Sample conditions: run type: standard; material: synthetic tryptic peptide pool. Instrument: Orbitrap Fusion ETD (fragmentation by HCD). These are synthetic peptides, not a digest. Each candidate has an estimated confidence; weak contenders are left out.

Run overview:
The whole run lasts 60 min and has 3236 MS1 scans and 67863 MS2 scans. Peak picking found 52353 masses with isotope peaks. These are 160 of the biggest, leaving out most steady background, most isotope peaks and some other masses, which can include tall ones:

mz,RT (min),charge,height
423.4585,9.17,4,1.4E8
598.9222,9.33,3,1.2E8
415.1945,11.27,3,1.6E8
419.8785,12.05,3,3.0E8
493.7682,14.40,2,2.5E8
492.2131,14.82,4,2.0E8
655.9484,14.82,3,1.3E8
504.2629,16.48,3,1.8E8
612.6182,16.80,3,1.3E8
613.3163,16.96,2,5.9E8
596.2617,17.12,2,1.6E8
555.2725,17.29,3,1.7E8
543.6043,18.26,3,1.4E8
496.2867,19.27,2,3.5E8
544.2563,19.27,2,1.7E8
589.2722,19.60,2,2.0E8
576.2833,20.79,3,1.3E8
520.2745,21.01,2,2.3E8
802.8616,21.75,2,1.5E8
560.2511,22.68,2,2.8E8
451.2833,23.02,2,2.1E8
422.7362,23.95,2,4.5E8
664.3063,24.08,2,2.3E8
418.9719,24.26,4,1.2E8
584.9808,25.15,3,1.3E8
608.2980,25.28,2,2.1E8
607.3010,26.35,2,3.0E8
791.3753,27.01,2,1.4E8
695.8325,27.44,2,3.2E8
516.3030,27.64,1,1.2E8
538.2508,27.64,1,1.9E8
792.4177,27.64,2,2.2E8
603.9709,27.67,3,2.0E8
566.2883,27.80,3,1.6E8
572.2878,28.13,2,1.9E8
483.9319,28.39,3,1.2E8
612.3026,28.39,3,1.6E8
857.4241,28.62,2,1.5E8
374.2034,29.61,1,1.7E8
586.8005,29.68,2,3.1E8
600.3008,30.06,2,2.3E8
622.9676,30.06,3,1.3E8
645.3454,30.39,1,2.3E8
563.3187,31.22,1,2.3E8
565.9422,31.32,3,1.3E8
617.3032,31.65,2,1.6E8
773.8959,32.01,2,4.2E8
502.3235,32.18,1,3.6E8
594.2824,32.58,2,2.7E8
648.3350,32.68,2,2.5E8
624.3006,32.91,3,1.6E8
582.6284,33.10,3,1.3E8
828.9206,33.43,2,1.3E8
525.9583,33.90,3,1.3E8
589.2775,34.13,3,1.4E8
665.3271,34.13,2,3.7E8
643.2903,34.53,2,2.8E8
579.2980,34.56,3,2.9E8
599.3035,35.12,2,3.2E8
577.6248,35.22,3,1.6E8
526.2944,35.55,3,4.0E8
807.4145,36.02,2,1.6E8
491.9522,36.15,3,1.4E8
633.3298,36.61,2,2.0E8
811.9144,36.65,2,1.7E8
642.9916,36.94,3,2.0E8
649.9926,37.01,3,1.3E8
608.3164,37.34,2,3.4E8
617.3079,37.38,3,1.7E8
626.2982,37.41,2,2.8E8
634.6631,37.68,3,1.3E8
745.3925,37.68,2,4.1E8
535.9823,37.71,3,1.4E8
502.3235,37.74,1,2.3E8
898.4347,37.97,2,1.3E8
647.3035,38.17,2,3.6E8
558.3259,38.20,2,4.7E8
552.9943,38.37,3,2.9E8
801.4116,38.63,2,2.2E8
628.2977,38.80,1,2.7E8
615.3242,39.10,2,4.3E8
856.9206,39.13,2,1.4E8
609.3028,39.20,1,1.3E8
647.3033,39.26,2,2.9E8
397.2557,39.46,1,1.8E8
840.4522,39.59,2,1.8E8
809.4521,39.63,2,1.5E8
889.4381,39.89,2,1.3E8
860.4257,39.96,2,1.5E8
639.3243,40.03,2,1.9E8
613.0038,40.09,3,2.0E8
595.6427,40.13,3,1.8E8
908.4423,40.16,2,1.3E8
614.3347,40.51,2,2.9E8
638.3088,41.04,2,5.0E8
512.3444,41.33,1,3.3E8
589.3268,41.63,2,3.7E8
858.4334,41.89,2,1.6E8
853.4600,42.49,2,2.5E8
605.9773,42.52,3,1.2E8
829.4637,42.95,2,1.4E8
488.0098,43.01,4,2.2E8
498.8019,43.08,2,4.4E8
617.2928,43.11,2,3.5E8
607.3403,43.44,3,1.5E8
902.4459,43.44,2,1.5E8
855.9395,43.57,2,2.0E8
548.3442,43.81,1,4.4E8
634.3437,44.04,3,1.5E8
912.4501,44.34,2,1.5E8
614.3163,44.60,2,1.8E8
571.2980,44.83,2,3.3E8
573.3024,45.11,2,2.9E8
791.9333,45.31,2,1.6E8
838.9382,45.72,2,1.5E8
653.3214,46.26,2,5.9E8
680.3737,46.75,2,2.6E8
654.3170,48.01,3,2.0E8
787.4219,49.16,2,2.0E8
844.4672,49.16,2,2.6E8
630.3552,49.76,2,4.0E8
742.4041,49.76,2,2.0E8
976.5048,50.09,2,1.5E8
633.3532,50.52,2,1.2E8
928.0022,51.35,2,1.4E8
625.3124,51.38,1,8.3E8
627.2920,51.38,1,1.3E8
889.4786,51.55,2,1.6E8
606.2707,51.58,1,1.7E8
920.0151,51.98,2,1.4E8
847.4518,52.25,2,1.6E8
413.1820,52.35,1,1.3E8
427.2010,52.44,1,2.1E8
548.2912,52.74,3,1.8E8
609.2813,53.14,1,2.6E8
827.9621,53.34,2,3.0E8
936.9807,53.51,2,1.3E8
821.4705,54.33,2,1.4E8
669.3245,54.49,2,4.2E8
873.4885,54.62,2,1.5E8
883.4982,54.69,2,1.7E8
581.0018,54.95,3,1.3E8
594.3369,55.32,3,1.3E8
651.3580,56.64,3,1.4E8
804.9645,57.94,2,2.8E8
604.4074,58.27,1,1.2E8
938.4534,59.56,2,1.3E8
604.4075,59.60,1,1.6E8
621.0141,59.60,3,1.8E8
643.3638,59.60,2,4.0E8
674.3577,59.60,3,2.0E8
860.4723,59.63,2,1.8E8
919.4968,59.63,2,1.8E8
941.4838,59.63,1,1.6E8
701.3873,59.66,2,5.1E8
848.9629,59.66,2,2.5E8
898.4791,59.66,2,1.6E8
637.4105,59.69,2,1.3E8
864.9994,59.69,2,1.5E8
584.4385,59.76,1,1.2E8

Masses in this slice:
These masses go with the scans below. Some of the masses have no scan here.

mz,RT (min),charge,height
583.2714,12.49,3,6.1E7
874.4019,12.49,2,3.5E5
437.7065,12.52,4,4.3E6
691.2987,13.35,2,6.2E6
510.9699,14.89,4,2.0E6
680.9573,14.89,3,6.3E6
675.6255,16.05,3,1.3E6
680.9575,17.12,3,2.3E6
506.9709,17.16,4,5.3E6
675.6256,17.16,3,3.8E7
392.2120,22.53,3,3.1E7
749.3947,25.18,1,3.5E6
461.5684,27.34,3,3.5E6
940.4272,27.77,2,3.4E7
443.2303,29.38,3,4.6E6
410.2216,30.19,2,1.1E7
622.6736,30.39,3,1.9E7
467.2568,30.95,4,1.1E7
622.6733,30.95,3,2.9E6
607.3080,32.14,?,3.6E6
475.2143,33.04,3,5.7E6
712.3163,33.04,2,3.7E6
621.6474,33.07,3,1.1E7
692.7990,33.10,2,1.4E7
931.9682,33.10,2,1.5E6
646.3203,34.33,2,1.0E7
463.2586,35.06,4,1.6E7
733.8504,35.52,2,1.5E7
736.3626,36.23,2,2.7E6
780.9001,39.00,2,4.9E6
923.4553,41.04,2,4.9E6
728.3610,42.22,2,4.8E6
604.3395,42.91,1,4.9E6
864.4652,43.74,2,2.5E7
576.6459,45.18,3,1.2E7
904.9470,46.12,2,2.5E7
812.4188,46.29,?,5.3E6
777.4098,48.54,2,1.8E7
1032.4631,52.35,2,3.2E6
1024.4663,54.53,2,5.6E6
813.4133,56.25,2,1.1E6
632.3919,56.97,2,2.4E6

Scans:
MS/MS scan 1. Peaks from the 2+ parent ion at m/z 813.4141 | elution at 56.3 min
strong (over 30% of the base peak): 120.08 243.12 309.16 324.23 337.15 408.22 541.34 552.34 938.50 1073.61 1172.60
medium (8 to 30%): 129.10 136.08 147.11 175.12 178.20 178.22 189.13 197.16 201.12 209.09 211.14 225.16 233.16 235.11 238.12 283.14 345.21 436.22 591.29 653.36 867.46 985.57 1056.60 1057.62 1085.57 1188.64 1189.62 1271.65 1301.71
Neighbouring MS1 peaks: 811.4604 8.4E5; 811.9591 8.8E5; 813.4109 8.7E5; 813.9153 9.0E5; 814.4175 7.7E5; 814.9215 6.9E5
Ion assignments: none made
Putative IDs: unassigned

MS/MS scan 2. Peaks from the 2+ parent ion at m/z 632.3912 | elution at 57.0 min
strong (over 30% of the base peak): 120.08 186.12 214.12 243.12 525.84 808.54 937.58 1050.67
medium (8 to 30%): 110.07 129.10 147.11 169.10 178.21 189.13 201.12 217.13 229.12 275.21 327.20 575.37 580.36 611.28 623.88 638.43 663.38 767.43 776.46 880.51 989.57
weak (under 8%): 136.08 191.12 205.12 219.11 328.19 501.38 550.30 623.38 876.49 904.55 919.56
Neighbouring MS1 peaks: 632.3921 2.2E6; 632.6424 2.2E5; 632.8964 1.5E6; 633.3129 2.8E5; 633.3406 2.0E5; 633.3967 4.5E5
Ion assignments: y(1) +K (147.11); y(2) +K (275.21); y(4) +LI (501.38); y(5) +H (638.43); y(7) +GI (808.54); y(8) +E (937.58); y(9) +L (1050.67); y(9)(2+) (525.84); y(10)(2+) +V (575.37); b(2) +NV (214.12); b(3) +L (327.20); b(8) (876.49); b(9) +I (989.57); y(1)-H2O (129.10); y(8)-H2O (919.56); a(2) (186.12); parent-H2O(2+) (623.38); parent-NH3(2+) (623.88); immonium H (110.07)
Putative IDs:
1. NVLEGIHLIKK, secure, 99%

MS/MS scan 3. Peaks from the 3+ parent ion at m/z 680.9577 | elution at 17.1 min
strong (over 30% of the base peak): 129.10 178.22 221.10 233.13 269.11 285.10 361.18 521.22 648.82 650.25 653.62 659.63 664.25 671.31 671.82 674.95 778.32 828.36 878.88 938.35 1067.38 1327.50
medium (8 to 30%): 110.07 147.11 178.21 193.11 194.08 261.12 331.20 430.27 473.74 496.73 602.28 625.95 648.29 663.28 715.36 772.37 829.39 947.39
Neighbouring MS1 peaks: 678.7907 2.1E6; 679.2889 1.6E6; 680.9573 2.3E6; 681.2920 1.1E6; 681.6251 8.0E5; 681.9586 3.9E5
Ion assignments: y(3) +GER (361.18); y(4) +C(cam) (521.22); y(5) +E (650.25); y(6) +Q (778.32); y(7) +C(cam) (938.35); y(8) +E (1067.38); y(10) +PY (1327.50); y(10)(2+) (664.25); y(13)(2+) +VKT (828.36); y(14)(2+) +T (878.88); y(15)(2+) +H (947.39); b(2) +M(ox)H (285.10); b(2)-CH4SO (221.10); parent-CH4SO(3+) (659.63); parent-H2O(3+) (674.95); PY-CO internal (233.13); PY internal (261.12); TVKT internal (430.27); immonium H (110.07)
Putative IDs:
1. M(ox)HTVKTPYEC(cam)QEC(cam)GER, secure, 98%

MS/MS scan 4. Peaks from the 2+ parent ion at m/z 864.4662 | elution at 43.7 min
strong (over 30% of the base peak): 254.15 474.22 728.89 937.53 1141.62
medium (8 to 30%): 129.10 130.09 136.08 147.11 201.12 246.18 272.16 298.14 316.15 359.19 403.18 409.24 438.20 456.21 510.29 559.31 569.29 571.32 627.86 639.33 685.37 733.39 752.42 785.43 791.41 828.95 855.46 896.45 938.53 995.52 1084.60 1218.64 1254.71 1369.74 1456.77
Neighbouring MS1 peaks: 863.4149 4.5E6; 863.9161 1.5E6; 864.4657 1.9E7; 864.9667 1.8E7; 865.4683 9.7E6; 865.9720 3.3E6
Ion assignments: y(1) +K (147.11); y(2) +V (246.18); y(3) +Y (409.24); y(4) +T (510.29); y(5) +E (639.33); y(6) +L (752.42); y(8) +GK (937.53); y(9) +F (1084.60); y(10) +G (1141.62); y(10)(2+) (571.32); y(11) +I (1254.71); y(11)(2+) (627.86); y(12) +D (1369.74); y(12)(2+) (685.37); y(13) +S (1456.77); y(13)(2+) (728.89); y(14)(2+) +L (785.43); y(15)(2+) +S (828.95); b(3) +ASL (272.16); b(4) +S (359.19); b(5) +D (474.22); b(12) (1218.64); y(1)-H2O (129.10); y(1)-NH3 (130.09); b(3)-H2O (254.15); b(5)-H2O (456.21); b(6)-H2O (569.29); parent-H2O(2+) (855.46); SL internal (201.12); LSD-H2O internal (298.14); LSD internal (316.15); SLSD internal (403.18); immonium Y (136.08); y(8)+i (938.53)
Putative IDs:
1. ASLSDIGFGKLETYVK, secure, 99%

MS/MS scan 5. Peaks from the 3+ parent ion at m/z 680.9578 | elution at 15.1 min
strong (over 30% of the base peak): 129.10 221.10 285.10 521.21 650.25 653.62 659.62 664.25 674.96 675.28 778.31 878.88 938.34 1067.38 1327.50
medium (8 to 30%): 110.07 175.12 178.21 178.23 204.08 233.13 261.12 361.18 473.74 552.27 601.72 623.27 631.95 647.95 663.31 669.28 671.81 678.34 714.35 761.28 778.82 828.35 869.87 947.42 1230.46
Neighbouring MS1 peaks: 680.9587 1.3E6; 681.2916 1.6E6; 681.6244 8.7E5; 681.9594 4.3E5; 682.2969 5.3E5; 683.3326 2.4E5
The same precursor as scan 3, but 2 min earlier. Shared peaks include scan 3's y(5), y(6), y(7), y(8), y(10), y(10)(2+), y(13)(2+) and y(14)(2+).
Ion assignments: y(1) +R (175.12); y(3) +GE (361.18); y(4) +C(cam) (521.21); y(5) +E (650.25); y(6) +Q (778.31); y(7) +C(cam) (938.34); y(8) +E (1067.38); y(9) +Y (1230.46); y(10) +P (1327.50); y(10)(2+) (664.25); y(12)(2+) +KT (778.82); y(13)(2+) +V (828.35); y(14)(2+) +T (878.88); y(15)(2+) +H (947.42); y(15)(3+) (631.95); b(2) +M(ox)H (285.10); b(6) (714.35); b(9)(2+) +PYE (552.27); y(6)-NH3 (761.28); y(14)-H2O(2+) (869.87); b(2)-CH4SO (221.10); b(10)-H2O(2+) (623.27); parent-CH4SO(3+) (659.62); parent-H2O(3+) (674.96); parent-NH3(3+) (675.28); PY-CO internal (233.13); PY internal (261.12); immonium H (110.07)
Putative IDs:
1. M(ox)HTVKTPYEC(cam)QEC(cam)GER, secure, 99%

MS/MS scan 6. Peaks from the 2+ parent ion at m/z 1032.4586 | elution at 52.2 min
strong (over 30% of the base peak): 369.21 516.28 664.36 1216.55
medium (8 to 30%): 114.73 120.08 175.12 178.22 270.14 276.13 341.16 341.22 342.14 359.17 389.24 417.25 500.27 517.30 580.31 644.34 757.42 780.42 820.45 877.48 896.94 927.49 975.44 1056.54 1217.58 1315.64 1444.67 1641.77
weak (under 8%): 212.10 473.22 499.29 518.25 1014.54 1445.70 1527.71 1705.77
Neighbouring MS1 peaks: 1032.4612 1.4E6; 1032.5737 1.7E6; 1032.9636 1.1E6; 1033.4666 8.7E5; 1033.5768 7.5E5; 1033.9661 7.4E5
Ion assignments: y(1) +R (175.12); y(3) +LE (417.25); y(4) +Y (580.31); y(6) +SL (780.42); y(7) +F (927.49); y(8) +E (1056.54); y(9) +C(cam) (1216.55); y(10) +V (1315.64); y(11) +E (1444.67); y(13) +NM(ox) (1705.77); y(15)(2+) +PF (975.44); b(2) +NP (212.10); b(3) +F (359.17); b(4) +N (473.22); y(12)-CH4SO (1527.71); y(13)-CH4SO (1641.77); b(3)-H2O (341.16); b(3)-NH3 (342.14); immonium F (120.08); y(11)+i (1445.70)
Putative IDs:
1. NPFNM(ox)EVC(cam)EFSLYLER, probable, 90%

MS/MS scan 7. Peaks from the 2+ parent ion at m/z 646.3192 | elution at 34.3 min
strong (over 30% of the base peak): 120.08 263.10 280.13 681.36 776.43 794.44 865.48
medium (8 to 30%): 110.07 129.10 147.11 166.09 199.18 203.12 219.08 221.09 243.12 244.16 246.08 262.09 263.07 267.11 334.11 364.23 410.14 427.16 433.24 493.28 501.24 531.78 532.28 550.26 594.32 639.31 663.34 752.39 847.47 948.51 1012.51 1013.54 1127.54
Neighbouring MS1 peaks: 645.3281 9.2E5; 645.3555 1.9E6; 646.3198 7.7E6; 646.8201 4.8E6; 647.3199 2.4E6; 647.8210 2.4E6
Ion assignments: y(1) +F (166.09); y(2) +N (280.13); y(3) +M(ox) (427.16); b(3) +IIH (364.23); b(4) +E (493.28); b(5) +T (594.32); b(6) +S (681.36); b(7) +L (794.44); b(8) +A (865.48); b(8)(2+) (433.24); b(9) +M(ox) (1012.51); y(2)-NH3 (263.10); y(3)-NH3 (410.14); b(6)-H2O (663.34); b(7)-H2O (776.43); b(8)-H2O (847.47); b(9)-CH4SO (948.51); a(2) (199.18); AM(ox) internal (219.08); M(ox)N internal (262.09); HE internal (267.11); immonium H (110.07); immonium F (120.08)
Putative IDs:
1. IIHETSLAM(ox)NF, secure, 99%

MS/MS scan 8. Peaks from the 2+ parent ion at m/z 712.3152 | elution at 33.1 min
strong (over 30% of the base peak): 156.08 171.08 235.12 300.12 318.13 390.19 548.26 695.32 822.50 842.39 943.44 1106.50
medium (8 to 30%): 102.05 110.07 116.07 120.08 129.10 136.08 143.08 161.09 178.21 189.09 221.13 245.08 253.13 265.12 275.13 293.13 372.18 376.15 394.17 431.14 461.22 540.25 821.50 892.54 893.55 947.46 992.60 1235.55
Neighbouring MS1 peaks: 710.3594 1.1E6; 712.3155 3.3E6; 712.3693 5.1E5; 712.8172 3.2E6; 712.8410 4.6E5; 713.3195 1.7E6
Ion assignments: y(1) +H (156.08); y(2) +H (293.13); y(3) +P (390.19); y(4) +A (461.22); y(5) +S (548.26); y(6) +F (695.32); y(7) +F (842.39); y(8) +T (943.44); y(9) +Y (1106.50); y(10) +E (1235.55); b(2) +ST (189.09); b(3) +E (318.13); y(2)-H2O (275.13); y(3)-H2O (372.18); b(2)-H2O (171.08); b(3)-H2O (300.12); a(2) (161.09); PH internal (235.12); YT internal (265.12); TEY-H2O internal (376.15); TEY internal (394.17); immonium E (102.05); immonium H (110.07); immonium F (120.08); immonium Y (136.08)
Putative IDs:
1. STEYTFFSAPHH, secure, 99%

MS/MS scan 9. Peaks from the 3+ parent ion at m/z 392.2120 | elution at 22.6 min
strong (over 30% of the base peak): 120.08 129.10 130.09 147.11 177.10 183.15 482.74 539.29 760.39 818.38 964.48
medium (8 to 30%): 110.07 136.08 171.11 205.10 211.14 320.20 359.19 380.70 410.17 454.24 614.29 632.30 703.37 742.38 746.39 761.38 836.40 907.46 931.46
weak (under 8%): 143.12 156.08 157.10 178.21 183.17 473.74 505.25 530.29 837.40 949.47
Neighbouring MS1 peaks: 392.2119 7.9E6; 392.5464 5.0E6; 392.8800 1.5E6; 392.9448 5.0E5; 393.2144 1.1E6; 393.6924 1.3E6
Ion assignments: y(1) +K (147.11); y(3) +PD (359.19); y(6) +SRT (703.37); y(7) +G (760.39); y(7)(2+) (380.70); y(8) +F (907.46); y(8)(2+) (454.24); y(9) +G (964.48); y(9)(2+) (482.74); y(10)(2+) +L (539.29); b(2) +PL (211.14); y(1)-H2O (129.10); y(1)-NH3 (130.09); y(7)-H2O (742.38); y(9)-H2O(2+) (473.74); a(2) (183.15); LG-CO internal (143.12); LG internal (171.11); GF-CO internal (177.10); GF internal (205.10); immonium F (120.08)
Putative IDs:
1. PLGFGSRTPDK, secure, 99%

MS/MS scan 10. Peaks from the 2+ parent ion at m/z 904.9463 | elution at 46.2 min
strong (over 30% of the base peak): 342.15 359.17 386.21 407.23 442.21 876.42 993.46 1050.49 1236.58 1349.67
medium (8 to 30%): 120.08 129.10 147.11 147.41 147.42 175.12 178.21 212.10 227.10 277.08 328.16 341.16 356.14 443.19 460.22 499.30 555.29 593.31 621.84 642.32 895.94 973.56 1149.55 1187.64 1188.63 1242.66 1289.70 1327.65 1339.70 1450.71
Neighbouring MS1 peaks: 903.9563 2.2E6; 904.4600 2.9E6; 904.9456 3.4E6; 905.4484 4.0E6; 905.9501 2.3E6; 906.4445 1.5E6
Ion assignments: y(1) +K (147.11); y(3) +PY (407.23); y(4) +W (593.31); y(8) (993.46); y(9) +G (1050.49); y(10) +V (1149.55); y(11) +S (1236.58); y(12) +L (1349.67); y(13) +T (1450.71); b(2) +NP (212.10); b(3) +F (359.17); b(4) +T (460.22); y(1)-H2O (129.10); b(3)-H2O (341.16); b(3)-NH3 (342.15); b(4)-H2O (442.21); b(4)-NH3 (443.19); b(5)-H2O (555.29); b(6)-H2O (642.32); parent-H2O(2+) (895.94); PE internal (227.10); immonium F (120.08)
Putative IDs:
1. NPFTLSVGPESSWPYK, secure, 99%

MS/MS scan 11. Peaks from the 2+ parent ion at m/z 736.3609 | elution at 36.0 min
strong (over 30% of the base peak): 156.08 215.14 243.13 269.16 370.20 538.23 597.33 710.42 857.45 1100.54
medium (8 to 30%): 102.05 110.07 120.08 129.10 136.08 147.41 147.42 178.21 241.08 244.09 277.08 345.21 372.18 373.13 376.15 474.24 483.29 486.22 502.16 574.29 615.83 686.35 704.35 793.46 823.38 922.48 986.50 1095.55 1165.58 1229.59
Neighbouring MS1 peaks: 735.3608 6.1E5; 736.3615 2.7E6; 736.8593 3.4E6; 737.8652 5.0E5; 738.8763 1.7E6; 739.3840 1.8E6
Ion assignments: y(1) +H (156.08); y(2) +L (269.16); y(3) +T (370.20); y(4) +L (483.29); y(5) +N (597.33); y(6) +I (710.42); y(7) +M(ox) (857.45); y(8) +E (986.50); y(9) +N (1100.54); y(10) +E (1229.59); b(2) +LE (243.13); b(3) +E (372.18); b(4) +N (486.22); y(7)-CH4SO (793.46); y(10)-CH4SO (1165.58); a(2) (215.14); parent-CH4SO(2+) (704.35); EN internal (244.09); EM(ox) internal (277.08); EEN internal (373.13); immonium E (102.05); immonium H (110.07)
Putative IDs:
1. LEENEM(ox)INLTLH, secure, 99%

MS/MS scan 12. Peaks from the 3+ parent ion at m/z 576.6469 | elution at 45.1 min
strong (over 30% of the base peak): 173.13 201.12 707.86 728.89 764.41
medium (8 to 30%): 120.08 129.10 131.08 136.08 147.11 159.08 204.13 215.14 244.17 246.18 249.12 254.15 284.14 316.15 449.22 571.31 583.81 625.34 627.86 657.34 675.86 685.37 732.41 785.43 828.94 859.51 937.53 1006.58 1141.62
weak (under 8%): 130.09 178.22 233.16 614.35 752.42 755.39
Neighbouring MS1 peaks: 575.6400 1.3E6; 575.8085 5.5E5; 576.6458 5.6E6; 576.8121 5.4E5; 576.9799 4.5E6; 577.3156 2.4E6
Same neutral mass as scan 4, at another charge. Recurring here: scan 4's y(8), y(10), y(10)(2+), y(11)(2+), y(12)(2+), y(13)(2+), y(14)(2+) and y(15)(2+).
Ion assignments: y(1) +K (147.11); y(2) +V (246.18); y(6) (752.42); y(8) +GK (937.53); y(10) +GF (1141.62); y(10)(2+) (571.31); y(11)(2+) +I (627.86); y(12)(2+) +D (685.37); y(13)(2+) +S (728.89); y(14)(2+) +L (785.43); y(15)(2+) +S (828.94); b(2) +AS (159.08); y(1)-H2O (129.10); y(1)-NH3 (130.09); b(3)-H2O (254.15); a(2) (131.08); a(3) (244.17); SL-CO internal (173.13); SL internal (201.12); LSD internal (316.15); immonium F (120.08); immonium Y (136.08)
Putative IDs:
1. ASLSDIGFGKLETYVK, secure, 99%

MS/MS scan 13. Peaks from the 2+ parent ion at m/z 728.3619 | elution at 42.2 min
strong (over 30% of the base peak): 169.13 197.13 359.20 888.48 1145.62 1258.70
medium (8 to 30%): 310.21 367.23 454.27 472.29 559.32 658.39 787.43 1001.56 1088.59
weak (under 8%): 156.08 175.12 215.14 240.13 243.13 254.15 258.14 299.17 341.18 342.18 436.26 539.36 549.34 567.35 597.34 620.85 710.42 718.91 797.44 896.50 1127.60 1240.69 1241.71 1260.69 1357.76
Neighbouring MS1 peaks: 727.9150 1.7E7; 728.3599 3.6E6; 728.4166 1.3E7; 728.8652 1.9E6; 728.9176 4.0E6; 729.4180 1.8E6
Compared with scan 11, the neutral mass is about 16.00 Da lighter. Shared peaks include scan 11's b(2), y(1), y(5) and y(6).
Ion assignments: y(1) +H (156.08); y(5) (597.34); y(6) +I (710.42); b(2) +LE (243.13); a(2) (215.14)
Putative IDs:
1. LEENEMINLTLH, favoured, 80%

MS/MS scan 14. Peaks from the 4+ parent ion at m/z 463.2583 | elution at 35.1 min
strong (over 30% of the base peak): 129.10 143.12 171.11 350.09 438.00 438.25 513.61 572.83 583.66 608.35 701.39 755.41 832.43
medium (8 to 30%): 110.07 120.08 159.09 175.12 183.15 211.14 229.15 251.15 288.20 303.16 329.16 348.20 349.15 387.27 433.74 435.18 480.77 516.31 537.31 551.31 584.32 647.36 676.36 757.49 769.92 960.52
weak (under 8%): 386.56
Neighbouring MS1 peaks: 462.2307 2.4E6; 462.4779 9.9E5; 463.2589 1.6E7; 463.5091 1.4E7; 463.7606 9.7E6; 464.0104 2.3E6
Ion assignments: y(1) +R (175.12); y(2) +I (288.20); y(3) +V (387.27); y(4) +E (516.31); y(5) +M (647.36); y(7) +GQ (832.43); y(8) +K (960.52); y(8)(2+) (480.77); y(9)(2+) +I (537.31); y(10)(2+) +A (572.83); y(11)(2+) +A (608.35); y(12)(2+) +W (701.39); y(13)(2+) +H (769.92); y(13)(3+) (513.61); y(14)(3+) +L (551.31); y(15)(3+) +P (583.66); y(15)(4+) (438.00); a(2) (171.11); PL-CO internal (183.15); PL internal (211.14); LH internal (251.15); WAA internal (329.16); PLH internal (348.20); PLHWAA internal (676.36); immonium H (110.07); immonium W (159.09); y(15)(4+)+i (438.25)
Putative IDs:
1. TPLHWAAIKGQMEVIR, secure, 99%

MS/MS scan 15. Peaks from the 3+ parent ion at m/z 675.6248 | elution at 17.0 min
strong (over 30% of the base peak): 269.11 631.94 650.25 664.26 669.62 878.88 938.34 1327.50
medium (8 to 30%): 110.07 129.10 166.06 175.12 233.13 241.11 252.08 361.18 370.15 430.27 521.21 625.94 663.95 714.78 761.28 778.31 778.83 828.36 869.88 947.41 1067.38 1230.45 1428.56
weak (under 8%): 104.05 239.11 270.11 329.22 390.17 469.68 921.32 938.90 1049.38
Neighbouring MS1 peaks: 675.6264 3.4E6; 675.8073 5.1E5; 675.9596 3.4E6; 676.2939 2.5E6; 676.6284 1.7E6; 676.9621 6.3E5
Compared with scan 3, this peptide measures about 16.00 Da lighter. The peaks in common include scan 3's y(6), y(7), y(8), y(10), y(10)(2+), y(13)(2+), y(14)(2+) and y(15)(2+). Moved by the same mass: scan 3's b(2) to 269.11.
Ion assignments: y(1) +R (175.12); y(3) +GE (361.18); y(4) +C(cam) (521.21); y(5) +E (650.25); y(6) +Q (778.31); y(7) +C(cam) (938.34); y(7)(2+) (469.68); y(8) +E (1067.38); y(9) +Y (1230.45); y(10) +P (1327.50); y(10)(2+) (664.26); y(11) +T (1428.56); y(11)(2+) (714.78); y(12)(2+) +K (778.83); y(13)(2+) +V (828.36); y(14)(2+) +T (878.88); y(15)(2+) +H (947.41); y(15)(3+) (631.94); b(2) +MH (269.11); b(3) +T (370.15); y(6)-NH3 (761.28); y(7)-NH3 (921.32); y(8)-H2O (1049.38); y(14)-H2O(2+) (869.88); y(15)-NH3(2+) (938.90); a(2) (241.11); parent-H2O(3+) (669.62); HT internal (239.11); TVK internal (329.22); PYE internal (390.17); TVKT internal (430.27); immonium M (104.05); immonium H (110.07); b(2)+i (270.11)
Putative IDs:
1. MHTVKTPYEC(cam)QEC(cam)GER, secure, 99%

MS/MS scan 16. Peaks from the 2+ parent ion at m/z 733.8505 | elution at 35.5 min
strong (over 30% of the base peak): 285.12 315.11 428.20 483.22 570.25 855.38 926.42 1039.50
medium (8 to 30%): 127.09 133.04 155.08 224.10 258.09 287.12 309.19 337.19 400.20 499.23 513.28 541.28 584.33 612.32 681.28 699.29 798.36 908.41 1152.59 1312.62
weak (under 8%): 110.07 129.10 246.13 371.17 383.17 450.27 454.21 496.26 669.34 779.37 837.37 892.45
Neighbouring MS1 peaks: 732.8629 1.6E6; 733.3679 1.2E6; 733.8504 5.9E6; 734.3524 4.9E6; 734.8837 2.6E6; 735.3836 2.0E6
Ion assignments: y(2) +HE (285.12); y(4) +PT (483.22); y(5) +S (570.25); y(6) +E (699.29); y(7) +V (798.36); y(8) +G (855.38); y(9) +A (926.42); y(10) +L (1039.50); y(11) +L (1152.59); y(12) +C(cam) (1312.62); b(2) +GP (155.08); b(3) +C(cam) (315.11); b(4) +L (428.20); b(5) +L (541.28); b(6) +A (612.32); b(7) +G (669.34); y(6)-H2O (681.28); y(8)-H2O (837.37); y(9)-H2O (908.41); a(2) (127.09); a(3) (287.12); a(4) (400.20); a(5) (513.28); a(6) (584.33); PC(cam) internal (258.09); PC(cam)L internal (371.17); immonium H (110.07); immonium C(cam) (133.04)
Putative IDs:
1. GPC(cam)LLAGVESPTHE, secure, 99%

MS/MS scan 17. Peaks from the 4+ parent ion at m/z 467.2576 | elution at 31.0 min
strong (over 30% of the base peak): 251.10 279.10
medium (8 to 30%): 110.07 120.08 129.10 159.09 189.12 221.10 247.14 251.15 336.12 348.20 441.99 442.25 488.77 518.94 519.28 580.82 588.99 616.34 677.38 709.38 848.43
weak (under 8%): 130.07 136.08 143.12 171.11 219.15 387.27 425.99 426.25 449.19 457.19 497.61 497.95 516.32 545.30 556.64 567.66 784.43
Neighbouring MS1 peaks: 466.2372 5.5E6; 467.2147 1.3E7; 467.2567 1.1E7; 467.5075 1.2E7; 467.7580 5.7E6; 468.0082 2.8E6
Compared with scan 14, this peptide measures about 16.00 Da heavier. Shared peaks include scan 14's y(3) and y(4). Moved by the same mass, divided by the ion's charge: that scan's y(7) to 848.43, y(8)(2+) to 488.77, y(9)(2+) to 545.30, y(10)(2+) to 580.82, y(11)(2+) to 616.34.
Ion assignments: y(3) +VIR (387.27); y(4) +E (516.32); y(7) +GQM(ox) (848.43); y(8)(2+) +K (488.77); y(9)(2+) +I (545.30); y(10)(2+) +A (580.82); y(11)(2+) +A (616.34); y(12)(2+) +W (709.38); y(13)(3+) +H (518.94); y(14)(3+) +L (556.64); y(15)(3+) +P (588.99); y(15)(4+) (441.99); y(7)-CH4SO (784.43); y(12)-CH4SO(2+) (677.38); a(2) (171.11); PLH internal (348.20); WAAI internal (442.25); immonium H (110.07); immonium W (159.09); y(13)(3+)+i (519.28)
Putative IDs:
1. TPLHWAAIKGQM(ox)EVIR, secure, 99%

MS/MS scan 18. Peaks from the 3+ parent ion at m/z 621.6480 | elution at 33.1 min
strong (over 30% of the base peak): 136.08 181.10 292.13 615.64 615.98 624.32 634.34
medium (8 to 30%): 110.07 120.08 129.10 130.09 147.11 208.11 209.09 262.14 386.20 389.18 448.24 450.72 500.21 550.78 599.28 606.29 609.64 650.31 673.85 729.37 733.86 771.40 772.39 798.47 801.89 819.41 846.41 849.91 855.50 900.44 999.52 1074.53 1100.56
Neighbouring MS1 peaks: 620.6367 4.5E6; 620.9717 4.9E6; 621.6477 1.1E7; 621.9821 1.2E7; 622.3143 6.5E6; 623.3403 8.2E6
Ion assignments: y(1) +K (147.11); y(2) +D (262.14); y(4) +SV (448.24); y(6) +SV (634.34); y(7) +H (771.40); y(7)(2+) (386.20); y(8) +E (900.44); y(8)(2+) (450.72); y(9) +V (999.52); y(10) +T (1100.56); y(10)(2+) (550.78); y(11)(2+) +F (624.32); y(12)(2+) +V (673.85); y(14)(2+) +YQ (819.41); b(3) +QPY (389.18); y(1)-H2O (129.10); y(1)-NH3 (130.09); y(13)-NH3(2+) (729.37); b(2)-H2O (208.11); b(2)-NH3 (209.09); b(4)-NH3 (500.21); b(5)-NH3 (599.28); b(7)-H2O (846.41); b(9)-H2O (1074.53); b(10)-H2O(2+) (606.29); b(11)-NH3(2+) (650.31); b(15)-H2O(2+) (849.91); parent-H2O(3+) (615.64); parent-NH3(3+) (615.98); YQ internal (292.13); immonium H (110.07); immonium F (120.08); immonium Y (136.08); y(7)+i (772.39)
Putative IDs:
1. QPYQVFTVEHSVSVDK, secure, 99%

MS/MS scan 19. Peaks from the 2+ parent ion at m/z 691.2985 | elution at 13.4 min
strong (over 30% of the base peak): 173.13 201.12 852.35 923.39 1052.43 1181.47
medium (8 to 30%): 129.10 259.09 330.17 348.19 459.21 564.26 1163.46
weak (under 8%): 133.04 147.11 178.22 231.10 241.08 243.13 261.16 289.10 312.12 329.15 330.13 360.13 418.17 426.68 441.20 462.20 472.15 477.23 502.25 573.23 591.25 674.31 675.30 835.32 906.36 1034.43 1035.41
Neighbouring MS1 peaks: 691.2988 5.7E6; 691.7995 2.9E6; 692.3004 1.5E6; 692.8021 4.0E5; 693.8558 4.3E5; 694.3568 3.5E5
Ion assignments: y(1) +K (147.11); y(2) +N (261.16); y(3) +S (348.19); y(4) +E (477.23); y(5) +S (564.26); y(7) +C(cam)Q (852.35); y(7)(2+) (426.68); y(8) +A (923.39); y(8)(2+) (462.20); y(9) +E (1052.43); y(10) +E (1181.47); y(10)(2+) (591.25); b(2) +SI (201.12); b(3) +E (330.17); b(4) +E (459.21); y(1)-H2O (129.10); y(6)-H2O (674.31); y(6)-NH3 (675.30); y(7)-NH3 (835.32); y(7)-NH3(2+) (418.17); y(8)-NH3 (906.36); y(9)-NH3 (1035.41); y(10)-H2O (1163.46); b(4)-H2O (441.20); a(2) (173.13); EE-CO internal (231.10); EE-H2O internal (241.08); IE internal (243.13); EE internal (259.09); C(cam)Q internal (289.10); EEA-H2O internal (312.12); EEA internal (330.13); AC(cam)Q internal (360.13); immonium C(cam) (133.04)
Putative IDs:
1. SIEEAC(cam)QSESNK, secure, 99%

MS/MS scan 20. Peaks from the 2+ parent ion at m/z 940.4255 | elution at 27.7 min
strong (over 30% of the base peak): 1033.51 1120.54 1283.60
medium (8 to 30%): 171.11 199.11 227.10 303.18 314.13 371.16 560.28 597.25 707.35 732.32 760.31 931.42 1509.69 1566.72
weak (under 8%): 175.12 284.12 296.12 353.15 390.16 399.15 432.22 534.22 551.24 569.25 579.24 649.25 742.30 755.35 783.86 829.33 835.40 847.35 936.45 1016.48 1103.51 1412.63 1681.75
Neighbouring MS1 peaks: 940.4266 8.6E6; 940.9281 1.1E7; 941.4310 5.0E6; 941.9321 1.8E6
Ion assignments: y(1) +R (175.12); y(2) +Q (303.18); y(3) +E (432.22); y(4) +Q (560.28); y(5) +F (707.35); y(6) +Q (835.40); y(7) +T (936.45); y(8) +P (1033.51); y(9) +S (1120.54); y(10) +Y (1283.60); y(11) +E (1412.63); y(12) +P (1509.69); y(12)(2+) (755.35); y(13) +G (1566.72); y(13)(2+) (783.86); y(14) +D (1681.75); b(2) +PT (199.11); b(3) +D (314.13); b(4) +G (371.16); b(6) +PE (597.25); b(7) +Y (760.31); b(8) +S (847.35); y(8)-NH3 (1016.48); y(9)-NH3 (1103.51); b(3)-H2O (296.12); b(4)-H2O (353.15); b(6)-H2O (579.24); b(7)-H2O (742.30); b(8)-H2O (829.33); a(2) (171.11); a(6) (569.25); a(7) (732.32); parent-H2O(2+) (931.42); PE internal (227.10); GPE internal (284.12); PEY internal (390.16); DGPE internal (399.15)
Putative IDs:
1. PTDGPEYSPTQFQEQR, secure, 99%

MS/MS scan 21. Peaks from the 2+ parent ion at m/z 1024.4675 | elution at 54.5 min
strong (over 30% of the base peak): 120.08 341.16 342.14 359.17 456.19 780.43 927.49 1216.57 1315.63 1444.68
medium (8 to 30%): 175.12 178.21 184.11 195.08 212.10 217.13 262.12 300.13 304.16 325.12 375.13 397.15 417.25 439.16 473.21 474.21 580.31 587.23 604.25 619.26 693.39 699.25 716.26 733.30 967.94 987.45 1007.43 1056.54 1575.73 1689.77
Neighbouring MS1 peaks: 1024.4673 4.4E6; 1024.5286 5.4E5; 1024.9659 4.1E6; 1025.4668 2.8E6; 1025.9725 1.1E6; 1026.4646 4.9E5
Relative to scan 6, this peptide measures about 15.98 Da lighter. The peaks in common include scan 6's y(3), y(4), y(6), y(7), y(8), y(9), y(10) and y(11). Shifted by that mass: that scan's y(13) to 1689.77.
Ion assignments: y(1) +R (175.12); y(2) +E (304.16); y(3) +L (417.25); y(4) +Y (580.31); y(5) +L (693.39); y(6) +S (780.43); y(7) +F (927.49); y(8) +E (1056.54); y(9) +C(cam) (1216.57); y(10) +V (1315.63); y(11) +E (1444.68); y(12) +M (1575.73); y(13) +N (1689.77); b(2) +NP (212.10); b(3) +F (359.17); b(4) +N (473.21); b(5) +M (604.25); b(6) +E (733.30); b(2)-NH3 (195.08); b(3)-H2O (341.16); b(3)-NH3 (342.14); b(4)-NH3 (456.19); b(5)-NH3 (587.23); b(6)-NH3 (716.26); a(2) (184.11); FN internal (262.12); NME internal (375.13); PFNME internal (619.26); immonium F (120.08); b(4)+i (474.21)
Putative IDs:
1. NPFNMEVC(cam)EFSLYLER, secure, 99%

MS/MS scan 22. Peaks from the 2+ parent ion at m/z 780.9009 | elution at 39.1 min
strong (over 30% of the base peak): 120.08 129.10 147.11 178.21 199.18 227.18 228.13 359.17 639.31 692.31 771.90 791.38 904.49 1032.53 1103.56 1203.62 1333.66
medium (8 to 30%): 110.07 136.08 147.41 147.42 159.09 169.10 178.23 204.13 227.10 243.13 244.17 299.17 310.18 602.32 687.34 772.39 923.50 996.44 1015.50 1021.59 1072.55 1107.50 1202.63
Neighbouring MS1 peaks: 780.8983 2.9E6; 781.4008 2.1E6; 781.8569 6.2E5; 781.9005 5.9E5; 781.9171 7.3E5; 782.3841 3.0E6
Ion assignments: y(1) +K (147.11); y(6) (692.31); y(7) +V (791.38); y(9) +QL (1032.53); y(10) +A (1103.56); y(11) +V (1202.63); y(12) +M (1333.66); b(2) +VQ (228.13); b(3) +M (359.17); y(1)-H2O (129.10); y(9)-NH3 (1015.50); parent-H2O(2+) (771.90); parent-NH3(2+) (772.39); VAQ internal (299.17)
Putative IDs:
1. VQMVAQLVSEDVDK, secure, 99%

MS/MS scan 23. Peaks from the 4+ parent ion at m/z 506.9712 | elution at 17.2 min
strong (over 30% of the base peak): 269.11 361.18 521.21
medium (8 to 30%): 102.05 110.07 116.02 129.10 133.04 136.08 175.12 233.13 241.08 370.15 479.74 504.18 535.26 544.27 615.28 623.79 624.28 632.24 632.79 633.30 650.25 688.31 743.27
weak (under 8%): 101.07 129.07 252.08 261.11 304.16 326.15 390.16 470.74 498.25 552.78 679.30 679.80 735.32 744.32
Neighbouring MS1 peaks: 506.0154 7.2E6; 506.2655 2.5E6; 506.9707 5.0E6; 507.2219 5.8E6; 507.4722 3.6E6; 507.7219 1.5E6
The same neutral mass as scan 15, at another charge and at about the same time. The peaks in common include scan 15's b(2), b(3), y(1), y(3), y(4) and y(5).
Ion assignments: y(1) +R (175.12); y(2) +E (304.16); y(3) +G (361.18); y(4) +C(cam) (521.21); y(4)(2+) (261.11); y(5) +E (650.25); b(2) +MH (269.11); b(3) +T (370.15); b(8)(2+) (479.74); b(9)(2+) +E (544.27); b(10)(2+) +C(cam) (624.28); b(11)(2+) +Q (688.31); y(4)-NH3 (504.18); y(5)-H2O (632.24); b(8)-H2O(2+) (470.74); b(9)-H2O(2+) (535.26); b(10)-H2O(2+) (615.28); b(11)-H2O(2+) (679.30); b(11)-NH3(2+) (679.80); b(12)-NH3(2+) (744.32); PYE internal (390.16); immonium Q (101.07); immonium E (102.05); immonium H (110.07); immonium C(cam) (133.04); immonium Y (136.08)
Putative IDs:
1. MHTVKTPYEC(cam)QEC(cam)GER, secure, 99%

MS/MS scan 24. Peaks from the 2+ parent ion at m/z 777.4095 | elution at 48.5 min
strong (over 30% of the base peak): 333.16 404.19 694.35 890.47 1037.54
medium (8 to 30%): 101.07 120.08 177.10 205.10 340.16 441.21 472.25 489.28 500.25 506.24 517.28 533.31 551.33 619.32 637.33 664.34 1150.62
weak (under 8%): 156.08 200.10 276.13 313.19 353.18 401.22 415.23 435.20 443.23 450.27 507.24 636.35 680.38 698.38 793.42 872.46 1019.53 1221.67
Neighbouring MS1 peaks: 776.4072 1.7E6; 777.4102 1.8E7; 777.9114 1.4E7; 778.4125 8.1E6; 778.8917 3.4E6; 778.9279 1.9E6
Ion assignments: y(1) +H (156.08); y(3) +PS (340.16); y(4) +T (441.21); y(6) +PV (637.33); y(7) +G (694.35); y(8) +V (793.42); y(9) +P (890.47); y(10) +F (1037.54); y(11) +L (1150.62); y(12) +A (1221.67); b(2) +GF (205.10); b(3) +Q (333.16); b(4) +A (404.19); b(5) +L (517.28); b(6) +F (664.34); y(6)-H2O (619.32); y(9)-H2O (872.46); y(10)-H2O (1019.53); b(5)-NH3 (500.25); a(2) (177.10); a(5) (489.28); a(6) (636.35); QA internal (200.10); FQ internal (276.13); QAL internal (313.19); FPVG internal (401.22); PVGPV internal (450.27); immonium Q (101.07); immonium F (120.08)
Putative IDs:
1. GFQALFPVGPVTPSH, secure, 99%

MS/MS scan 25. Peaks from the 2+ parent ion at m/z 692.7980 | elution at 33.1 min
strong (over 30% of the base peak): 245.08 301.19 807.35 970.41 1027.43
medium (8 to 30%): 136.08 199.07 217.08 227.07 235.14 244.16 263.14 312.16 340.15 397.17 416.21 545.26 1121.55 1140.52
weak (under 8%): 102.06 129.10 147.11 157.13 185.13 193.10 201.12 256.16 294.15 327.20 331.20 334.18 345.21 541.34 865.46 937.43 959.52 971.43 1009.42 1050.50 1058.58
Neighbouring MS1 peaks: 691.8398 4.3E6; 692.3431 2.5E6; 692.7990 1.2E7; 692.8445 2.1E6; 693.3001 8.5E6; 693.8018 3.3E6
Ion assignments: y(1) +K (147.11); y(2) +P (244.16); y(3) +G (301.19); y(4) +D (416.21); y(5) +E (545.26); y(7) +DF (807.35); y(8) +Y (970.41); y(9) +G (1027.43); y(10) +I (1140.52); b(2) +ED (245.08); y(1)-H2O (129.10); y(9)-H2O (1009.42); b(2)-H2O (227.07); b(3)-H2O (340.15); b(4)-H2O (397.17); a(1) (102.06); a(2) (217.08); IGY internal (334.18); immonium Y (136.08); y(8)+i (971.43)
Putative IDs:
1. EDIGYDFEDGPK, secure, 99%

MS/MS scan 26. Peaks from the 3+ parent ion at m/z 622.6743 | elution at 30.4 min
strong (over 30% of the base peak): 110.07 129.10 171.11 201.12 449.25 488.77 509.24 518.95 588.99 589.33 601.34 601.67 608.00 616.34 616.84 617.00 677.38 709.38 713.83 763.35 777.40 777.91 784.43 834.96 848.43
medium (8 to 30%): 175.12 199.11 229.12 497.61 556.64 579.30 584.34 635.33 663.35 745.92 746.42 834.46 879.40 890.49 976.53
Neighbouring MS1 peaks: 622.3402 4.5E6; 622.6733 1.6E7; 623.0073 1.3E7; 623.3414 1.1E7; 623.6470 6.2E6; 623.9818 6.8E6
The same neutral mass as scan 17, at another charge. Recurring here: that scan's y(7), y(8)(2+), y(11)(2+), y(12)(2+), y(13)(3+), y(14)(3+) and y(15)(3+).
Ion assignments: y(1) +R (175.12); y(5) (663.35); y(7) +GQ (848.43); y(8) +K (976.53); y(8)(2+) (488.77); y(11)(2+) +AAI (616.34); y(12)(2+) +W (709.38); y(13)(2+) +H (777.91); y(13)(3+) (518.95); y(14)(2+) +L (834.46); y(14)(3+) (556.64); y(15)(3+) +P (588.99); b(2) +TP (199.11); b(4) +LH (449.25); b(5) +W (635.33); b(7) +AA (777.40); b(8) +I (890.49); y(7)-CH4SO (784.43); y(11)-CH4SO(2+) (584.34); y(12)-CH4SO(2+) (677.38); y(13)-CH4SO(2+) (745.92); a(2) (171.11); parent-CH4SO(3+) (601.34); EV-CO internal (201.12); EV internal (229.12); immonium H (110.07); y(15)(3+)+i (589.33); parent-CH4SO(3+)+i (601.67); y(11)(2+)+i (616.84); y(13)-CH4SO(2+)+i (746.42); y(14)(2+)+i (834.96)
Putative IDs:
1. TPLHWAAIKGQM(ox)EVIR, secure, 99%

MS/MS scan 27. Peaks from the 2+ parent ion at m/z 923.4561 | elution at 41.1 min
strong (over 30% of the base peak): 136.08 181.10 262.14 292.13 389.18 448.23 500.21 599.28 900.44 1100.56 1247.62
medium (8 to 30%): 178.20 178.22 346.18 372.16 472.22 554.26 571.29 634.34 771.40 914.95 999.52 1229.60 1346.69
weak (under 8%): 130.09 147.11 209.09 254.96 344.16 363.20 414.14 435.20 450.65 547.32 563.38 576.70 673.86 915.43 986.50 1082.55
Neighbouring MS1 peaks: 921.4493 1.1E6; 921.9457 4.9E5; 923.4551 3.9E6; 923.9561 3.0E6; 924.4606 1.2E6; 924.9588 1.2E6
Compared with scan 18, this peptide measures about 17.02 Da lighter. Shared peaks include scan 18's y(2), y(4), y(6), y(7), y(8), y(9), y(10) and y(12)(2+). Moved by the same mass: that scan's b(3) to 372.16.
Ion assignments: y(1) +K (147.11); y(2) +D (262.14); y(4) +SV (448.23); y(5) +V (547.32); y(6) +S (634.34); y(7) +H (771.40); y(8) +E (900.44); y(9) +V (999.52); y(10) +T (1100.56); y(11) +F (1247.62); y(12) +V (1346.69); y(12)(2+) (673.86); b(2) +(pyro)-QP (209.09); b(3) +Y (372.16); b(4) +Q (500.21); b(5) +V (599.28); y(1)-NH3 (130.09); y(10)-H2O (1082.55); y(11)-H2O (1229.60); a(2) (181.10); a(3) (344.16); a(4) (472.22); a(5) (571.29); parent-NH3(2+) (914.95); YQ internal (292.13); PYQ internal (389.18); immonium Y (136.08)
Putative IDs:
1. (pyro)-QPYQVFTVEHSVSVDK, secure, 99%

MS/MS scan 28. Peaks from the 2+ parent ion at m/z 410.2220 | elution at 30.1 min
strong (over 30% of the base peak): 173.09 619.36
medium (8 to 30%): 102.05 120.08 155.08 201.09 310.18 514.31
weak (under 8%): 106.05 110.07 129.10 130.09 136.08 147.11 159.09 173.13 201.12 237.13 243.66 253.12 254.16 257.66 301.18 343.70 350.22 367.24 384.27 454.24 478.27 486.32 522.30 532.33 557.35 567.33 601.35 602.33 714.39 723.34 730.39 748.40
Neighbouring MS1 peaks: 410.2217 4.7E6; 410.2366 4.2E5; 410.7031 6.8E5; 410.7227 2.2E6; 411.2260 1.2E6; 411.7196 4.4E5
Ion assignments: y(1) +S (106.05); y(2) +F (253.12); y(4) +RL (522.30); y(5) +P (619.36); y(5)(2+) (310.18); y(6) +E (748.40); b(2) +AE (201.09); b(4) +PR (454.24); b(5) +L (567.33); b(6) +F (714.39); y(5)-H2O (601.35); y(5)-NH3 (602.33); y(5)-H2O(2+) (301.18); y(6)-H2O (730.39); a(2) (173.09); PR internal (254.16); PRL internal (367.24); PRLF internal (514.31); immonium E (102.05); immonium F (120.08)
Putative IDs:
1. AEPRLFS, secure, 99%

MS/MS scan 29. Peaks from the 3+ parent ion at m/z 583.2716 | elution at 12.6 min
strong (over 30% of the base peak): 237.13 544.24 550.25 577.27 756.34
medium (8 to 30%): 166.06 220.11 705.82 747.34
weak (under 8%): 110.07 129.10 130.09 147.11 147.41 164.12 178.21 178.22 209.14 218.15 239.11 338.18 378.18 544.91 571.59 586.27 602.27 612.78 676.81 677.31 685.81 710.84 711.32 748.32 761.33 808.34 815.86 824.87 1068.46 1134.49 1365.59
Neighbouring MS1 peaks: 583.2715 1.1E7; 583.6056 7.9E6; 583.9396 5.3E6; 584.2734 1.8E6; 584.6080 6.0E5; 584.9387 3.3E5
Ion assignments: y(1) +K (147.11); y(2) +A (218.15); y(3) +C(cam) (378.18); y(7) (808.34); y(9) +PY (1068.46); y(10)(2+) +R (612.78); y(11)(2+) +E (677.31); y(12)(2+) +G (705.82); y(13)(2+) +T (756.34); y(14)(2+) +H (824.87); y(14)(3+) (550.25); b(2) +VH (237.13); b(3) +T (338.18); b(10)(2+) (586.27); b(12)(2+) +AQ (685.81); y(1)-H2O (129.10); y(1)-NH3 (130.09); y(13)-H2O(2+) (747.34); y(14)-H2O(2+) (815.86); b(12)-H2O(2+) (676.81); a(2) (209.14); HT internal (239.11); immonium H (110.07)
Putative IDs:
1. VHTGERPYAC(cam)AQC(cam)AK, secure, 99%

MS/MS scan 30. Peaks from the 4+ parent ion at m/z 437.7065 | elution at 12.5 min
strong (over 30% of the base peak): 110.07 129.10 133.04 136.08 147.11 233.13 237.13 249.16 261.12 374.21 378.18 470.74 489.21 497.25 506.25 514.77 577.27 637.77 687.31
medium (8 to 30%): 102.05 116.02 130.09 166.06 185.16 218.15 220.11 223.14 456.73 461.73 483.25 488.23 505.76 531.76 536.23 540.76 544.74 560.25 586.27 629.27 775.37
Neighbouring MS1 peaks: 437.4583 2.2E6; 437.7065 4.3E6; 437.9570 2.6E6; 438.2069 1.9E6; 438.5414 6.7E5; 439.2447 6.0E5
The same neutral mass as scan 29, in a different charge state and at about the same time. Shared peaks include scan 29's b(2), b(10)(2+), y(1), y(2) and y(3).
Ion assignments: y(1) +K (147.11); y(2) +A (218.15); y(3) +C(cam) (378.18); y(5) +AQ (577.27); b(2) +VH (237.13); b(8)(2+) (470.74); b(10)(2+) +AC(cam) (586.27); y(1)-H2O (129.10); y(1)-NH3 (130.09); y(4)-H2O (488.23); y(4)-NH3 (489.21); y(5)-NH3 (560.25); b(8)-H2O(2+) (461.73); b(9)-H2O(2+) (497.25); PY-CO internal (233.13); PY internal (261.12); immonium E (102.05); immonium H (110.07); immonium C(cam) (133.04); immonium Y (136.08)
Putative IDs:
1. VHTGERPYAC(cam)AQC(cam)AK, secure, 99%

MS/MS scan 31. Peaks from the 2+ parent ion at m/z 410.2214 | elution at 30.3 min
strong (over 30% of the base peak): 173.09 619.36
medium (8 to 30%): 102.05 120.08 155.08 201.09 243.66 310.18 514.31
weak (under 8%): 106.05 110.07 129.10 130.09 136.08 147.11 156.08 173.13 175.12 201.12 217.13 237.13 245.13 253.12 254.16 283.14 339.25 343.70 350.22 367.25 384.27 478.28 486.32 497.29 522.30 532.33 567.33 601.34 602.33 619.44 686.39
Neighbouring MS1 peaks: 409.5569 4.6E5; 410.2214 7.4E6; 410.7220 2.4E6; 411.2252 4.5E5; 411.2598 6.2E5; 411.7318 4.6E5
Same precursor as scan 28 and at about the same time. Recurring here: that scan's b(2), b(5), y(1), y(2), y(4), y(5) and y(5)(2+).
Ion assignments: y(1) +S (106.05); y(2) +F (253.12); y(4) +RL (522.30); y(5) +P (619.36); y(5)(2+) (310.18); b(2) +AE (201.09); b(5) +PRL (567.33); y(5)-H2O (601.34); y(5)-NH3 (602.33); a(2) (173.09); PR internal (254.16); PRL internal (367.25); PRLF internal (514.31); immonium E (102.05); immonium F (120.08)
Putative IDs:
1. AEPRLFS, secure, 98%

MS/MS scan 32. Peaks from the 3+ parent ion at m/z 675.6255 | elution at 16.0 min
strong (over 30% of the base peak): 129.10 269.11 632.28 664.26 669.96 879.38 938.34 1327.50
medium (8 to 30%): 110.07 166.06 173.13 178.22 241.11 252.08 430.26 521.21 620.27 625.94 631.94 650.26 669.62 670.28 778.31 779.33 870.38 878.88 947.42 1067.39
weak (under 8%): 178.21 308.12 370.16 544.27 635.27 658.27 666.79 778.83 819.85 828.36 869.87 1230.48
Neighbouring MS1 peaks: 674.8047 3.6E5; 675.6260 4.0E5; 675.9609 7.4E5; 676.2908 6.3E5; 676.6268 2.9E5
The same neutral mass as scan 23, in a different charge state. Recurring here: that scan's b(2), b(3), b(9)(2+), y(4) and y(5).
Ion assignments: y(4) (521.21); y(5) +E (650.26); y(6) +Q (778.31); y(7) +C(cam) (938.34); y(8) +E (1067.39); y(9) +Y (1230.48); y(10) +P (1327.50); y(10)(2+) (664.26); y(12)(2+) +KT (778.83); y(13)(2+) +V (828.36); y(14)(2+) +T (878.88); y(15)(2+) +H (947.42); y(15)(3+) (631.94); b(2) +MH (269.11); b(3) +T (370.16); b(9)(2+) (544.27); y(13)-NH3(2+) (819.85); y(14)-H2O(2+) (869.87); y(14)-NH3(2+) (870.38); a(2) (241.11); parent-H2O(3+) (669.62); parent-NH3(3+) (669.96); TVKT internal (430.26); immonium H (110.07); y(15)(3+)+i (632.28); parent-NH3(3+)+i (670.28); y(14)(2+)+i (879.38)
Putative IDs:
1. MHTVKTPYEC(cam)QEC(cam)GER, secure, 99%

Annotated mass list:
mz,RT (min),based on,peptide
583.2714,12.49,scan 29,VHTGERPYAC(cam)AQC(cam)AK
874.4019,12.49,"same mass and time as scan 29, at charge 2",VHTGERPYAC(cam)AQC(cam)AK
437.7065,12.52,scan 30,VHTGERPYAC(cam)AQC(cam)AK
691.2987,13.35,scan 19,SIEEAC(cam)QSESNK
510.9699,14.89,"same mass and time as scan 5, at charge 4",M(ox)HTVKTPYEC(cam)QEC(cam)GER
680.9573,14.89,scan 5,M(ox)HTVKTPYEC(cam)QEC(cam)GER
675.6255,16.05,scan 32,MHTVKTPYEC(cam)QEC(cam)GER
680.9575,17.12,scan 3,M(ox)HTVKTPYEC(cam)QEC(cam)GER
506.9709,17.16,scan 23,MHTVKTPYEC(cam)QEC(cam)GER
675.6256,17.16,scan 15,MHTVKTPYEC(cam)QEC(cam)GER
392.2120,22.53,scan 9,PLGFGSRTPDK
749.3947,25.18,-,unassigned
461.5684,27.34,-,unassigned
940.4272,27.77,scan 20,PTDGPEYSPTQFQEQR
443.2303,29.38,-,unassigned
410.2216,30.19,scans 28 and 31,AEPRLFS
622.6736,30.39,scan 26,TPLHWAAIKGQM(ox)EVIR
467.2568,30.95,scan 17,TPLHWAAIKGQM(ox)EVIR
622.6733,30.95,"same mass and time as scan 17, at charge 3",TPLHWAAIKGQM(ox)EVIR
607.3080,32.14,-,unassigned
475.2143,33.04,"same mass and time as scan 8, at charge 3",STEYTFFSAPHH
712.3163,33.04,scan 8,STEYTFFSAPHH
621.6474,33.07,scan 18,QPYQVFTVEHSVSVDK
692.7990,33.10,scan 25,EDIGYDFEDGPK
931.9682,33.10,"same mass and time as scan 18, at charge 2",QPYQVFTVEHSVSVDK
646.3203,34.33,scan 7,IIHETSLAM(ox)NF
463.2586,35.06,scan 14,TPLHWAAIKGQMEVIR
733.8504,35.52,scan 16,GPC(cam)LLAGVESPTHE
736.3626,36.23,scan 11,LEENEM(ox)INLTLH
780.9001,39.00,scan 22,VQMVAQLVSEDVDK
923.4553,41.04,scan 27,(pyro)-QPYQVFTVEHSVSVDK
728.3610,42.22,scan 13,LEENEMINLTLH (uncertain)
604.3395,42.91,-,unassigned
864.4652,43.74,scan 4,ASLSDIGFGKLETYVK
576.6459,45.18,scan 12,ASLSDIGFGKLETYVK
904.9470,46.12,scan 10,NPFTLSVGPESSWPYK
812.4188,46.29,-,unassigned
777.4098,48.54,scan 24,GFQALFPVGPVTPSH
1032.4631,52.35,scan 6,NPFNM(ox)EVC(cam)EFSLYLER
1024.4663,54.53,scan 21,NPFNMEVC(cam)EFSLYLER
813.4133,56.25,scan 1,unassigned
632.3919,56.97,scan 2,NVLEGIHLIKK